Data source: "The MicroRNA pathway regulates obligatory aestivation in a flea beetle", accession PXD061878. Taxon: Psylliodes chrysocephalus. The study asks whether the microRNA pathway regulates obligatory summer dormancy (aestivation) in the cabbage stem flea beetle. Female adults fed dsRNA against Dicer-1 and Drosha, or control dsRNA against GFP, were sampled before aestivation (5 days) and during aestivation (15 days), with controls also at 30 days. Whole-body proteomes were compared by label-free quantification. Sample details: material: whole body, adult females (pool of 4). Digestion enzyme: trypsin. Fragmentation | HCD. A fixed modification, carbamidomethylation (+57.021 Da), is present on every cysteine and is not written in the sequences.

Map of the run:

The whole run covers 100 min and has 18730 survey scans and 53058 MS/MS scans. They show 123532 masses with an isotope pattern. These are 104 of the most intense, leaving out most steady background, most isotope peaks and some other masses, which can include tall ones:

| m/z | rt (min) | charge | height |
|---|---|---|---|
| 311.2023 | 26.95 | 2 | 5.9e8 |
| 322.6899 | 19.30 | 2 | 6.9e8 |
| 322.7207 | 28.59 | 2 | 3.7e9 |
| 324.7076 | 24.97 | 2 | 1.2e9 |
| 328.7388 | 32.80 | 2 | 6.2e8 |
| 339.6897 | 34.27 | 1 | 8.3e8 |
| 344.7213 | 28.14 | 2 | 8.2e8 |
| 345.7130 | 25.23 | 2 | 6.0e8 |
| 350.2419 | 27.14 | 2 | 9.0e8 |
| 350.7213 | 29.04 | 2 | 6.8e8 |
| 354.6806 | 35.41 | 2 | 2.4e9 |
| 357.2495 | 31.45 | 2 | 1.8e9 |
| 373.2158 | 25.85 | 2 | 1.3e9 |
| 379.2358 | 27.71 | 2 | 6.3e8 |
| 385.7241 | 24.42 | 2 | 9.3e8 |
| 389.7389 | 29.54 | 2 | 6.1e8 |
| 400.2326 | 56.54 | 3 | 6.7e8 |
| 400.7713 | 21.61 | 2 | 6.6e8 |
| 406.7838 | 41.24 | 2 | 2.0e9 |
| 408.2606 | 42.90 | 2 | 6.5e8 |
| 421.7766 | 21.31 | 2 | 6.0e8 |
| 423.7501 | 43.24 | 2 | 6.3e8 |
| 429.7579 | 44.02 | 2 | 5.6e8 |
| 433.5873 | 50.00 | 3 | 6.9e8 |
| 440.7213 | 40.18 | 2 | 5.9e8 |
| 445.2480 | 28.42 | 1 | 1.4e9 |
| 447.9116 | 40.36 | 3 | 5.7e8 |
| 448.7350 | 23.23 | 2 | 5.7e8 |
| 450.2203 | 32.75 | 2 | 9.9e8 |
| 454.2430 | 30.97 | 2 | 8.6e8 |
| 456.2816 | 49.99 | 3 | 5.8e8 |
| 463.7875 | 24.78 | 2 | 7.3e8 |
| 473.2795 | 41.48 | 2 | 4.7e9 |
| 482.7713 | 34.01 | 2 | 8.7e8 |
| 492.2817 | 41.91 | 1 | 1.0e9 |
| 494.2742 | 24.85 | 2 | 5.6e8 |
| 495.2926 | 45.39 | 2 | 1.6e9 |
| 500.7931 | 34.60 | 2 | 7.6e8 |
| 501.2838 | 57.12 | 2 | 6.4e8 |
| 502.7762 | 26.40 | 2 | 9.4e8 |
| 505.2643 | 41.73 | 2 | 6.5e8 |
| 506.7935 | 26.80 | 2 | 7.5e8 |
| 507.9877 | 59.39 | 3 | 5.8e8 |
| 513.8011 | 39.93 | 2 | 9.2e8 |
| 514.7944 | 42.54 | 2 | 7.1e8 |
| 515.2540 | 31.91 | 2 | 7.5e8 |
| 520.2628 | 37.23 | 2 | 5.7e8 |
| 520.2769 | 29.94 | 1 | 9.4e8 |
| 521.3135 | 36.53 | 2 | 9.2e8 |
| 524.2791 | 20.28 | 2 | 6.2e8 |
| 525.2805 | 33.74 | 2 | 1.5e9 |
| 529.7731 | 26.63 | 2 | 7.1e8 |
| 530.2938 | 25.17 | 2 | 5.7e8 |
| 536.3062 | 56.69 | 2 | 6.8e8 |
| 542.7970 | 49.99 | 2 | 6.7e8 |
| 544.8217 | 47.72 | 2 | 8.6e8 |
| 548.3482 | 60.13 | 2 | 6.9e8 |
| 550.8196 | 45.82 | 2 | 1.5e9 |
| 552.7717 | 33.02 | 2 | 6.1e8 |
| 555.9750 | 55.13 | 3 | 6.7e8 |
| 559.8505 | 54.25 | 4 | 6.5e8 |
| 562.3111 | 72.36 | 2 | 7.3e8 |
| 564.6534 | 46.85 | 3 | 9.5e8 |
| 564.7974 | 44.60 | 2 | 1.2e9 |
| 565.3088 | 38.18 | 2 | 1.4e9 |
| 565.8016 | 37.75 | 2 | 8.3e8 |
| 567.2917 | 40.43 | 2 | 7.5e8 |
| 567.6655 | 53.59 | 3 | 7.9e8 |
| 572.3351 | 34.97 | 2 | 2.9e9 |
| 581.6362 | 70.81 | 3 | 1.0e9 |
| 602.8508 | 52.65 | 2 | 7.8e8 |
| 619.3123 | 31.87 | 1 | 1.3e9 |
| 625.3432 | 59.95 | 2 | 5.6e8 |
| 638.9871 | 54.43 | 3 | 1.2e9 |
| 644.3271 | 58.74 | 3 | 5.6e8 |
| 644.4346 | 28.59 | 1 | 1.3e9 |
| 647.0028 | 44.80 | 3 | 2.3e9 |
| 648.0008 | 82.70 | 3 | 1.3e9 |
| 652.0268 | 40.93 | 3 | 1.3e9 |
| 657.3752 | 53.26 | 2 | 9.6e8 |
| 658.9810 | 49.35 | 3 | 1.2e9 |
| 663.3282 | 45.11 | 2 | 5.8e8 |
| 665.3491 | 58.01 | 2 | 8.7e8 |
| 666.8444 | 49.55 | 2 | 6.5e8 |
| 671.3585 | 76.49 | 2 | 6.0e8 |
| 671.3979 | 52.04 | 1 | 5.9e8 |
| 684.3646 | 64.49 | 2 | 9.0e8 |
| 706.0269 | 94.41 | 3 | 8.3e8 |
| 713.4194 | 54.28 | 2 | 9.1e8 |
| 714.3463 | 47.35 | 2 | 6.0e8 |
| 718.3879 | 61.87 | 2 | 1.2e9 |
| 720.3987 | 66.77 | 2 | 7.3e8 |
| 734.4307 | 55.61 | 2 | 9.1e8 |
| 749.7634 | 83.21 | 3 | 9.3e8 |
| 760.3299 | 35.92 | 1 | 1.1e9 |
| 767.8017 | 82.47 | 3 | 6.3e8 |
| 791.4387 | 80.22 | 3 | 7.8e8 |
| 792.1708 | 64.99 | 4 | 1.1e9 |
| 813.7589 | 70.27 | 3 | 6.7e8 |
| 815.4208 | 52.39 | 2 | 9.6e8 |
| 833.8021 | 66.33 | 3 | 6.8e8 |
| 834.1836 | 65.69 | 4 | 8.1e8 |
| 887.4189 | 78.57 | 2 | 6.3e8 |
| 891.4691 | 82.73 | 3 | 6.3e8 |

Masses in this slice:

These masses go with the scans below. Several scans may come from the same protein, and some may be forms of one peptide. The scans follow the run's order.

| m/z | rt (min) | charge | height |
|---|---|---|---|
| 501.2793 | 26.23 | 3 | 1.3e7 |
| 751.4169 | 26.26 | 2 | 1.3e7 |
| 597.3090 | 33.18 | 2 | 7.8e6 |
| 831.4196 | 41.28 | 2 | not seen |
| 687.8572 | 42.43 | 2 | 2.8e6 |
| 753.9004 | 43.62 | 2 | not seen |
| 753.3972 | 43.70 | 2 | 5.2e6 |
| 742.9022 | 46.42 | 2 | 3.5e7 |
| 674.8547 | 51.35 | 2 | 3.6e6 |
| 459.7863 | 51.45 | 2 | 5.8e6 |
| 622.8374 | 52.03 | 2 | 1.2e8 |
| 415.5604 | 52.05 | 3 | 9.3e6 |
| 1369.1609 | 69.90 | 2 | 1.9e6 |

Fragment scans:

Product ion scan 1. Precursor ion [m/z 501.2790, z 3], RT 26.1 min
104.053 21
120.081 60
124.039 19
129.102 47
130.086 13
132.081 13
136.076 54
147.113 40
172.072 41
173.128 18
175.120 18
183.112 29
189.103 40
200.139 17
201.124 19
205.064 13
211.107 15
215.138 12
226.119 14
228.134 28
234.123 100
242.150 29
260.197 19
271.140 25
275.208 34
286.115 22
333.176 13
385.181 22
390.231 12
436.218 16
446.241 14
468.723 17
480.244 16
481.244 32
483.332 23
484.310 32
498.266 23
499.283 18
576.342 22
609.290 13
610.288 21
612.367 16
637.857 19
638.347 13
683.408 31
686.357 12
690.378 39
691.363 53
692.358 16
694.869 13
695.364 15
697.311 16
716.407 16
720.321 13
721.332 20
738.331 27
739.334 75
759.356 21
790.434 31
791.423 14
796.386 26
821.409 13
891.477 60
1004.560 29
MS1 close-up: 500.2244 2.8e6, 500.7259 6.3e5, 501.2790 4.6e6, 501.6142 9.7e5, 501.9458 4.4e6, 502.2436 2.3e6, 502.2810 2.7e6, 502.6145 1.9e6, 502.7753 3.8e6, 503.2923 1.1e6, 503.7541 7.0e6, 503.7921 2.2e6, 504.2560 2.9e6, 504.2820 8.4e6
Top candidate: LNGNVLTVDSVDKK
Estimated probability: 99%
Source protein: Uncharacterized protein (PSYICH_LOCUS3426, A0A9P0G9R7)
Marked peaks:
129.10 → y1-H2O
130.09 → y1-NH3
147.11 → y1
200.14 → a2
211.11 → b2-NH3
228.13 → b2
271.14 → GNV internal
275.21 → y2
286.12 → NGN internal
385.18 → NGNV internal
390.23 → y3
446.24 → y8(2+)
481.24 → b5-NH3
498.27 → b5
576.34 → y5
637.86 → y12(2+)
686.36 → y13-NH3(2+)
691.36 → y6
694.87 → y13(2+)
695.36 → b7-NH3
790.43 → y7
891.48 → y8
1004.56 → y9

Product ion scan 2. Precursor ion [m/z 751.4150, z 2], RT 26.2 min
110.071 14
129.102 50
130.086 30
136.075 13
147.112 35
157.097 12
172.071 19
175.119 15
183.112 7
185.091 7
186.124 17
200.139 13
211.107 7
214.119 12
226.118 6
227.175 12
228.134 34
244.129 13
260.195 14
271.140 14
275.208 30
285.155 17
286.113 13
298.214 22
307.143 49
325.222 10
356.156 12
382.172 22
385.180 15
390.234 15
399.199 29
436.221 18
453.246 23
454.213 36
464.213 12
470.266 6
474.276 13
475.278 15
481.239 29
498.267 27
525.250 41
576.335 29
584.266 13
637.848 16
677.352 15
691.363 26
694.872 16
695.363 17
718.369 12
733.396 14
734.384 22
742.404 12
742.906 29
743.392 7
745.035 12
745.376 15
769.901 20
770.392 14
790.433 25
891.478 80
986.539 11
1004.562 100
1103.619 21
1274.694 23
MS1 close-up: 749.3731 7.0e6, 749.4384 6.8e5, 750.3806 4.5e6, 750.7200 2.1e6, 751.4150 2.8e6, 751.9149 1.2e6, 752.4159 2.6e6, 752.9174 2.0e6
The same neutral mass as scan 1, at another charge and at about the same time. Shared peaks include that scan's y3, y5, y6, y7, y8, y9, y12(2+) and y13(2+).
Top candidate: LNGNVLTVDSVDKK
Estimated probability: 99%
Source protein: Uncharacterized protein (PSYICH_LOCUS3426, A0A9P0G9R7)
Marked peaks:
129.10 → y1-H2O
130.09 → y1-NH3
147.11 → y1
172.07 → NG internal
186.12 → NV-CO internal
200.14 → a2
211.11 → b2-NH3
214.12 → NV internal
228.13 → b2
244.13 → DK internal
271.14 → GNV internal
275.21 → y2
285.16 → b3
286.11 → NGN internal
382.17 → b4-NH3
385.18 → NGNV internal
390.23 → y3
399.20 → b4
481.24 → b5-NH3
498.27 → b5
576.34 → y5
637.85 → y12(2+)
691.36 → y6
694.87 → y13(2+)
742.40 → precursor-H2O(2+)
742.91 → precursor-NH3(2+)
790.43 → y7
891.48 → y8
1004.56 → y9
1274.69 → y12

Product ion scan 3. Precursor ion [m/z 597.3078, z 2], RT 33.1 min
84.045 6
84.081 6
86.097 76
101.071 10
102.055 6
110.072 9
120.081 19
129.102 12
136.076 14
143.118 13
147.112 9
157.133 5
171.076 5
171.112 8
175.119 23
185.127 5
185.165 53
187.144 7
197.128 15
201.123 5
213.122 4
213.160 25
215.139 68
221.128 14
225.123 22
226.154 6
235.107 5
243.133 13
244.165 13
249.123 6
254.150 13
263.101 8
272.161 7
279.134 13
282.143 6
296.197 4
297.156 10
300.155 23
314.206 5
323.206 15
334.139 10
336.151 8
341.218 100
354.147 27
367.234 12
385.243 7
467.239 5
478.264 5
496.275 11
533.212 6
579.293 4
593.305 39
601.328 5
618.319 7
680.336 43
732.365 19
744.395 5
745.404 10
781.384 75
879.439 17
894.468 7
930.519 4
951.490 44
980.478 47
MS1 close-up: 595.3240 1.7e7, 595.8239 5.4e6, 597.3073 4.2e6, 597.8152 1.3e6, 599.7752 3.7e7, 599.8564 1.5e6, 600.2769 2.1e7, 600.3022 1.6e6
Top candidate: ELGLTSPTGYR
Estimated probability: 85%
Source protein: Alpha-galactosidase (PSYICH_LOCUS3827, A0A9P0G7F0)
Marked peaks:
84.05 → Imm-E-H2O
86.10 → Imm-L/I
102.06 → a1
136.08 → Imm-Y
143.12 → LG-CO internal
171.11 → LG internal
175.12 → y1
215.14 → a2
225.12 → b2-H2O
243.13 → b2
272.16 → a3
282.14 → b3-H2O
297.16 → y5(2+)
300.16 → b3
385.24 → LGLT internal
467.24 → y9-H2O(2+)
496.28 → b5-H2O
593.31 → y5
680.34 → y6
781.38 → y7
894.47 → y8
951.49 → y9

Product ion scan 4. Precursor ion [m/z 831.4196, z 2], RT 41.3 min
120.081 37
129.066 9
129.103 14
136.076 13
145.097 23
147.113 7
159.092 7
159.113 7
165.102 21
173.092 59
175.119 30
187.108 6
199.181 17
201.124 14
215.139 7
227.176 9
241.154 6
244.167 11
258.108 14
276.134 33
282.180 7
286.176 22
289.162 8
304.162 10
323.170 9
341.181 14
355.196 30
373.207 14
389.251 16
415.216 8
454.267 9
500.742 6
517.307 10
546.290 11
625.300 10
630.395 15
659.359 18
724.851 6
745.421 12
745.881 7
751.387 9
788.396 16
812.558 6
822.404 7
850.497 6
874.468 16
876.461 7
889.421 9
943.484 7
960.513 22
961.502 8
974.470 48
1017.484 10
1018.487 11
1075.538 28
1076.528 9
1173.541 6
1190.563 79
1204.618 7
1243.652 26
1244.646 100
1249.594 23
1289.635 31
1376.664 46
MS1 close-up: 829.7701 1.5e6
Top candidate: unidentified

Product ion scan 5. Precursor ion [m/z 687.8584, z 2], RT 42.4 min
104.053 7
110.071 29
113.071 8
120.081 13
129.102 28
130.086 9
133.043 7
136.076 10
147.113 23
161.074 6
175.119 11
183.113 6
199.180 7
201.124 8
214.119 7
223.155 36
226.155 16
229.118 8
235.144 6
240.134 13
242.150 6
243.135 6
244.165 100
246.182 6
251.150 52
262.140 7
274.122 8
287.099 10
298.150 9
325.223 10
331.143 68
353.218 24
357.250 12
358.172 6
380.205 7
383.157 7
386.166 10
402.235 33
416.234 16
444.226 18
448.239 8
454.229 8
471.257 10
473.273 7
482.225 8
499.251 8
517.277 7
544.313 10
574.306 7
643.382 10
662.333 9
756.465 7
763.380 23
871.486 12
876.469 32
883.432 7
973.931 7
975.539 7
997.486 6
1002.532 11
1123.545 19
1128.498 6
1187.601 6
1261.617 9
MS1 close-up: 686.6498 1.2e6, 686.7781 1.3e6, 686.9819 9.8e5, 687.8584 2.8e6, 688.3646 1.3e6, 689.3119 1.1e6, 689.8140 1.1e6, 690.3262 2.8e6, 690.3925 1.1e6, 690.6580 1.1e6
Top candidate: LN[+0.9840]GNVLTVDSVDK
Estimated probability: 99%
Source protein: Uncharacterized protein (PSYICH_LOCUS3426, A0A9P0G9R7)
Marked peaks:
129.10 → y1-H2O
130.09 → y1-NH3
147.11 → y1
201.12 → a2
229.12 → b2
262.14 → y2
383.16 → b4-NH3
448.24 → y4
471.26 → a5
482.23 → b5-NH3
499.25 → b5
662.33 → y6
763.38 → y7
876.47 → y8
975.54 → y9
997.49 → b10-NH3
1261.62 → y12

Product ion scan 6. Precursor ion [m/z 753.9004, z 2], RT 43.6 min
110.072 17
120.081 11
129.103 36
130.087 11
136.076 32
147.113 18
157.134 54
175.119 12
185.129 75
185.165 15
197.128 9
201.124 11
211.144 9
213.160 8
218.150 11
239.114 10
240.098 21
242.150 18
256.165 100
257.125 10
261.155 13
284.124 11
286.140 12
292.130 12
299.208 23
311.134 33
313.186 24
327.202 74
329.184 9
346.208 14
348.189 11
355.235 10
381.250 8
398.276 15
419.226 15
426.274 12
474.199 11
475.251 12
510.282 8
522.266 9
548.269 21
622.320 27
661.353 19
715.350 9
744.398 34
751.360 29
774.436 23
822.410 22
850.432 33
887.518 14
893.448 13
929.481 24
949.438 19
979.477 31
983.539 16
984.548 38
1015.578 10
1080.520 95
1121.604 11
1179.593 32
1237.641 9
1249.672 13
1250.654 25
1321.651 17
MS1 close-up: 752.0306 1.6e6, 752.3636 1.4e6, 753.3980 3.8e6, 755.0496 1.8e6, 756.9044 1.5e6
Top candidate: QQAYQILIEASNK isolated at M+1
Estimated probability: 99%
Source protein: Uncharacterized protein (PSYICH_LOCUS3398, A0A9P0G9N7)
Marked peaks:
129.10 → y1-H2O
130.09 → y1-NH3
136.08 → Imm-Y
147.11 → y1
239.11 → b2-H2O
240.10 → b2-NH3
257.13 → b2
261.16 → y2
311.13 → b3-NH3
348.19 → y3
355.24 → QIL internal
419.23 → y4
474.20 → b4-NH3
548.27 → y5
661.35 → y6
715.35 → b6-NH3
744.40 → precursor-H2O(2+)
774.44 → y7
887.52 → y8
1015.58 → y9
1249.67 → y11

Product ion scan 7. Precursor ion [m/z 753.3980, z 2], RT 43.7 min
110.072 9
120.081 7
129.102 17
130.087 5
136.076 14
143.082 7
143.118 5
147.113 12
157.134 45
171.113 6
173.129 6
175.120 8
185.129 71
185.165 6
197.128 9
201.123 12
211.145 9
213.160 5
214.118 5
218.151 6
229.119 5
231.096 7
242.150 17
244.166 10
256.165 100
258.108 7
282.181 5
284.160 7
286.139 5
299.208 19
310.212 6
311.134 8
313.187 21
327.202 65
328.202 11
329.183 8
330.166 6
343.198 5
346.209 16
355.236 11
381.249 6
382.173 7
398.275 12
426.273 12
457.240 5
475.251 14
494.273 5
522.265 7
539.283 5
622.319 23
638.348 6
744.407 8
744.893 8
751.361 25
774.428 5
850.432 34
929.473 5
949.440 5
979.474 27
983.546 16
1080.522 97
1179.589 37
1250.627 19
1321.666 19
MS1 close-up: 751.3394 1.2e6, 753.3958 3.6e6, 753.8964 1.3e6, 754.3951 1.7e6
Top candidate: QQAYQILIEASNK
Estimated probability: 20%
Not ruled out: IDQWNKFVAGEAK 20%
Source protein: Uncharacterized protein (PSYICH_LOCUS3398, A0A9P0G9N7), if the peptide is right
Marked peaks, taking the likeliest candidate:
129.10 → y1-H2O
130.09 → y1-NH3
136.08 → Imm-Y
147.11 → y1
311.13 → b3-NH3
744.41 → precursor-H2O(2+)
744.89 → precursor-NH3(2+)
774.43 → y7

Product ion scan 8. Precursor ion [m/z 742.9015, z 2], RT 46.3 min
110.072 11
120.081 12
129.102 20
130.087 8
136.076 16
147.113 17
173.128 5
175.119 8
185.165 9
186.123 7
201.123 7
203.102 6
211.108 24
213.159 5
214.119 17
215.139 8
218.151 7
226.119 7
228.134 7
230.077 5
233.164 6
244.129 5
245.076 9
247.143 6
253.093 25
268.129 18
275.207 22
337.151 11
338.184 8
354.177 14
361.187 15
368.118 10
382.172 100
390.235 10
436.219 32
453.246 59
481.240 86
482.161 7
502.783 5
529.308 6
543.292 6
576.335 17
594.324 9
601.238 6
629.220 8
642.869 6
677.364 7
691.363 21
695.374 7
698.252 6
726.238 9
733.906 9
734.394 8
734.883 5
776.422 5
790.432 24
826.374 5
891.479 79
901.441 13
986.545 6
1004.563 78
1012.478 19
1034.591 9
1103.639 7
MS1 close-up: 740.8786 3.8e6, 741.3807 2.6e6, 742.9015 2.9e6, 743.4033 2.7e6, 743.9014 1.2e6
Against scan 1, this peptide measures about 17.03 Da lighter. Recurring here: scan 1's y1, y2, y3, y5, y6, y7, y8 and y9. Moved by the same mass: scan 1's b2 to 211.11, b5 to 481.24.
Top candidate: LN[-17.0265]GNVLTVDSVDKK
Estimated probability: 55%
Not ruled out: LNGN[-17.0265]VLTVDSVDKK 15%
Source protein: Uncharacterized protein (PSYICH_LOCUS3426, A0A9P0G9R7), if the peptide is right
Marked peaks, taking the likeliest candidate:
129.10 → y1-H2O
130.09 → y1-NH3
147.11 → y1
173.13 → TV-CO internal
185.17 → VL-CO internal
186.12 → NV-CO internal
201.12 → TV internal
211.11 → b2
213.16 → VL internal
214.12 → NV internal
215.14 → LT internal
244.13 → DK internal
268.13 → b3
275.21 → y2
354.18 → a4
382.17 → b4
390.24 → y3
453.25 → a5
481.24 → b5
502.78 → y9(2+)
576.34 → y5
594.32 → b6
677.36 → b7-H2O
691.36 → y6
695.37 → b7
734.39 → precursor-NH3(2+)
776.42 → b8-H2O
790.43 → y7
891.48 → y8
986.55 → y9-H2O
1004.56 → y9
1103.64 → y10

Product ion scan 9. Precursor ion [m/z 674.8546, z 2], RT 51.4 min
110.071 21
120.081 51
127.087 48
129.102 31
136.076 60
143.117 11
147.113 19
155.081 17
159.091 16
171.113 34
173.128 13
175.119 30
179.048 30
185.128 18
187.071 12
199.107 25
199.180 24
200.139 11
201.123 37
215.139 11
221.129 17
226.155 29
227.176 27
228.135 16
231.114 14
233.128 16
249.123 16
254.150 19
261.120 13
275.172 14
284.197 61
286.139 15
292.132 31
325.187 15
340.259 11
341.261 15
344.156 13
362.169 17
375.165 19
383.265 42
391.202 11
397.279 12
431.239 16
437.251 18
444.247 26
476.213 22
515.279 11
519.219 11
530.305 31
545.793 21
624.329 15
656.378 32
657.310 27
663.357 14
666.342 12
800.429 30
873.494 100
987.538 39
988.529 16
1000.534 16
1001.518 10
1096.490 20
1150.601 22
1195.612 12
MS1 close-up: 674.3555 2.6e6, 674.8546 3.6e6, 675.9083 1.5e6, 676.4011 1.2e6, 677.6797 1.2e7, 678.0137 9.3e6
Top candidate: TPYNPLNQVFR
Estimated probability: 99%
Source protein: Alpha-galactosidase (PSYICH_LOCUS3827, A0A9P0G7F0)
Marked peaks:
120.08 → Imm-F
136.08 → Imm-Y
171.11 → a2
175.12 → y1
199.11 → b2
325.19 → NPL internal
362.17 → b3
375.17 → PYN internal
437.25 → y7(2+)
476.21 → b4
624.33 → y10(2+)
663.36 → y5
666.34 → precursor-NH3(2+)
873.49 → y7
987.54 → y8
1150.60 → y9

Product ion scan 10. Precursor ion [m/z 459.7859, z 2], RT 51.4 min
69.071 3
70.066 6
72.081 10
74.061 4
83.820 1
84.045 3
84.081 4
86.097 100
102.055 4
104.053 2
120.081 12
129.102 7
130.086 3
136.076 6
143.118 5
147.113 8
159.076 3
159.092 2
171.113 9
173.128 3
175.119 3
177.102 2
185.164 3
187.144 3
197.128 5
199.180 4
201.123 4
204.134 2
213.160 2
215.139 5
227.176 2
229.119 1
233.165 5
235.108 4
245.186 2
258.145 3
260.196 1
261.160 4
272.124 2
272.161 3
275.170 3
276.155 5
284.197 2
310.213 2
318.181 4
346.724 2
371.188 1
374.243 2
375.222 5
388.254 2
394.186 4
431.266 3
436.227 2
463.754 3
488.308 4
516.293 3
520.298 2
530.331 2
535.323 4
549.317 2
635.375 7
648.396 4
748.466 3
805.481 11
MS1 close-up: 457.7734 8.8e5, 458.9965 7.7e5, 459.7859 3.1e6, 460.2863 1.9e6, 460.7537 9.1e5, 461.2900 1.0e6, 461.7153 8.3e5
Top candidate: IGLFLVEK
Estimated probability: 99%
Source protein: C-type lectin domain-containing protein (PSYICH_LOCUS374, A0A9P0G252)
Marked peaks:
72.08 → Imm-V
84.05 → Imm-E-H2O
84.08 → Imm-K-NH3
86.10 → Imm-L/I
102.06 → Imm-E
120.08 → Imm-F
129.10 → y1-H2O
130.09 → y1-NH3
143.12 → a2
147.11 → y1
171.11 → b2
185.16 → LV-CO internal
201.12 → VE-CO internal
213.16 → LV internal
229.12 → VE internal
233.17 → LF-CO internal
258.15 → y2-H2O
261.16 → LF internal
276.16 → y2
284.20 → b3
318.18 → GLF internal
374.24 → LFL internal
375.22 → y3
431.27 → b4
488.31 → y4
635.38 → y5
748.47 → y6
805.48 → y7

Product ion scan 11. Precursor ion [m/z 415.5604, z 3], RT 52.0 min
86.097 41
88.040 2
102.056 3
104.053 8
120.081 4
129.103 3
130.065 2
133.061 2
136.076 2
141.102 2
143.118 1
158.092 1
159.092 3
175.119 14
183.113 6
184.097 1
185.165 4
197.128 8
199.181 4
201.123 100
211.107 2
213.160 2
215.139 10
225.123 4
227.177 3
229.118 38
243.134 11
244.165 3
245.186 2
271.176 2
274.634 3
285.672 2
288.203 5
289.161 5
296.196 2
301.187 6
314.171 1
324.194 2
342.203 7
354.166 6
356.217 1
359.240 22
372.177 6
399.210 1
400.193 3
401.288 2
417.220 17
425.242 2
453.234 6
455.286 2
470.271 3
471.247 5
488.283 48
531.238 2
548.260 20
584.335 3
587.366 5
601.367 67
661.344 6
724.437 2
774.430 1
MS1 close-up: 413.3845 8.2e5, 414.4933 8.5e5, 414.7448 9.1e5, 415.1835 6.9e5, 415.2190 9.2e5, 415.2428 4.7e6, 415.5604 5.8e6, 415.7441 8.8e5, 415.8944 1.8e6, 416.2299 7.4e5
Top candidate: ELEVLLMQNR
Estimated probability: 99%
Source protein: 60S ribosomal protein L32 (PSYICH_LOCUS3328, A0A9P0CKQ2)
Marked peaks:
86.10 → Imm-L/I
102.06 → a1
104.05 → Imm-M
158.09 → y1-NH3
175.12 → y1
215.14 → a2
225.12 → b2-H2O
243.13 → b2
274.63 → y4(2+)
289.16 → y2
324.19 → LEV-H2O internal
342.20 → LEV internal
354.17 → b3-H2O
372.18 → b3
399.21 → y3-H2O
400.19 → y3-NH3
417.22 → y3
453.23 → b4-H2O
455.29 → LEVL internal
471.25 → b4
531.24 → y4-NH3
548.26 → y4
584.34 → b5
661.34 → y5
774.43 → y6

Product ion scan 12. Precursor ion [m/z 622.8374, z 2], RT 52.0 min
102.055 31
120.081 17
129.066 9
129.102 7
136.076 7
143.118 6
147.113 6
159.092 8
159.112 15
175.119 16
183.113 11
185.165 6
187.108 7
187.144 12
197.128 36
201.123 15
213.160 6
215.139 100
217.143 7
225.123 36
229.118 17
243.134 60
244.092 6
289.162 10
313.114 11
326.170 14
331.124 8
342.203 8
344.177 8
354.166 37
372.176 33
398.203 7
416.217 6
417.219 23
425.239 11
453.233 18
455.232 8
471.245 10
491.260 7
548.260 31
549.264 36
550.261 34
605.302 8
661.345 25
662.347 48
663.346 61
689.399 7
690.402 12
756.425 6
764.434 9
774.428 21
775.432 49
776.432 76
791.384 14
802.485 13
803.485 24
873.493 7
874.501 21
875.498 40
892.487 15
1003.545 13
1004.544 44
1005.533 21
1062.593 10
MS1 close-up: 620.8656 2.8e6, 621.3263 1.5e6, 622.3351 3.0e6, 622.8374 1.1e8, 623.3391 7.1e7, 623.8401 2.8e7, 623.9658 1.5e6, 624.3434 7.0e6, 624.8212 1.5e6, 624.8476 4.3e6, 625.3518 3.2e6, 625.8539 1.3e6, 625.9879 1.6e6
The same neutral mass as scan 11, in a different charge state and at about the same time. Shared peaks include that scan's b3, b4, y1, y2, y3, y4, y5 and y6.
Top candidate: ELEVLLMQNR
Estimated probability: 99%
Source protein: 60S ribosomal protein L32 (PSYICH_LOCUS3328, A0A9P0CKQ2)
Marked peaks:
102.06 → a1
175.12 → y1
215.14 → a2
225.12 → b2-H2O
243.13 → b2
289.16 → y2
342.20 → LEV internal
344.18 → a3
354.17 → b3-H2O
372.18 → b3
417.22 → y3
453.23 → b4-H2O
471.25 → b4
548.26 → y4
661.35 → y5
774.43 → y6
873.49 → y7

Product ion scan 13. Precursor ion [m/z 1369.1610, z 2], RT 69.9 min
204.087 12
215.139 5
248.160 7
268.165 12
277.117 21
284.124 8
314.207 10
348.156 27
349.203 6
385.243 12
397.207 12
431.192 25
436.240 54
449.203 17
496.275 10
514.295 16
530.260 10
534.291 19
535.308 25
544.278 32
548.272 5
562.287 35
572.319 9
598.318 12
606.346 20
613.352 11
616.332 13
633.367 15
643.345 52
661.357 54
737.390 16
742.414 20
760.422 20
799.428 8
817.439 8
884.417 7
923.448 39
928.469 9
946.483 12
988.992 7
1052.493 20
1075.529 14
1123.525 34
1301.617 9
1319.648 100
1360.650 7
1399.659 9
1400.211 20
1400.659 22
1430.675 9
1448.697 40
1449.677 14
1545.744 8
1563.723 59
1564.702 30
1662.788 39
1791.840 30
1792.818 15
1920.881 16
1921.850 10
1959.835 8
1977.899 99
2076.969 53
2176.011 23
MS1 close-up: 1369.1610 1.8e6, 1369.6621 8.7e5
Top candidate: FEATLVVGEEVDEPVAEGEMAVSTTK
Estimated probability: 99%
Source protein: Uncharacterized protein (PSYICH_LOCUS3426, A0A9P0G9R7)
Marked peaks:
215.14 → TL internal
248.16 → y2
268.17 → PVA internal
277.12 → b2
314.21 → TLV internal
348.16 → b3
349.20 → y3
385.24 → ATLV internal
397.21 → EPVA internal
431.19 → b4-H2O
436.24 → y4
449.20 → b4
534.29 → a5
535.31 → y5
544.28 → b5-H2O
562.29 → b5
606.35 → y6
643.35 → b6-H2O
661.36 → b6
737.39 → y7
742.41 → b7-H2O
760.42 → b7
799.43 → b8-H2O
817.44 → b8
923.45 → y9
928.47 → b9-H2O
946.48 → b9
1052.49 → y10
1075.53 → b10
1123.53 → y11
1319.65 → y13
1360.65 → precursor-NH3(2+)
1400.66 → b13-H2O
1430.68 → y14-H2O
1448.70 → y14
1563.72 → y15
1662.79 → y16
1791.84 → y17
1920.88 → y18
1977.90 → y19
2076.97 → y20
2176.01 → y21

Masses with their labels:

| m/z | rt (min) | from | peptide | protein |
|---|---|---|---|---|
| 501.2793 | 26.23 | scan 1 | LNGNVLTVDSVDKK | Uncharacterized protein (A0A9P0G9R7) |
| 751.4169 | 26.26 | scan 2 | LNGNVLTVDSVDKK | Uncharacterized protein (A0A9P0G9R7) |
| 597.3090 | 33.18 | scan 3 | ELGLTSPTGYR | Alpha-galactosidase (A0A9P0G7F0) |
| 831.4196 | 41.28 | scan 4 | no label | - |
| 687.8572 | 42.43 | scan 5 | LN[+0.9840]GNVLTVDSVDK | Uncharacterized protein (A0A9P0G9R7) |
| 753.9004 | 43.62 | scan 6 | QQAYQILIEASNK isolated at M+1 | Uncharacterized protein (A0A9P0G9N7) |
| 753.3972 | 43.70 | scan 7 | QQAYQILIEASNK (only a guess) | Uncharacterized protein (A0A9P0G9N7), if the peptide is right |
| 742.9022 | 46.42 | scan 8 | LN[-17.0265]GNVLTVDSVDKK (uncertain) | Uncharacterized protein (A0A9P0G9R7), if the peptide is right |
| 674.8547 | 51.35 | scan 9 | TPYNPLNQVFR | Alpha-galactosidase (A0A9P0G7F0) |
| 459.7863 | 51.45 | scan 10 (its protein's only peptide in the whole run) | IGLFLVEK | C-type lectin domain-containing protein (A0A9P0G252) (rests on one peptide) |
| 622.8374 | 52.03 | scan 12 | ELEVLLMQNR | 60S ribosomal protein L32 (A0A9P0CKQ2) |
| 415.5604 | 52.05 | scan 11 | ELEVLLMQNR | 60S ribosomal protein L32 (A0A9P0CKQ2) |
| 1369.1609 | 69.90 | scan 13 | FEATLVVGEEVDEPVAEGEMAVSTTK | Uncharacterized protein (A0A9P0G9R7) |

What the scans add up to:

- Scans 1, 2, 5 and 13: 3 peptides of Uncharacterized protein (PSYICH_LOCUS3426, A0A9P0G9R7). These scans cover residues 59-98 of its 133 residues. Scan 8 may belong here too.
- Scans 3 and 9: 2 peptides of Alpha-galactosidase (PSYICH_LOCUS3827, A0A9P0G7F0). These scans cover residues 366-376 and 427-437 of its 445 residues.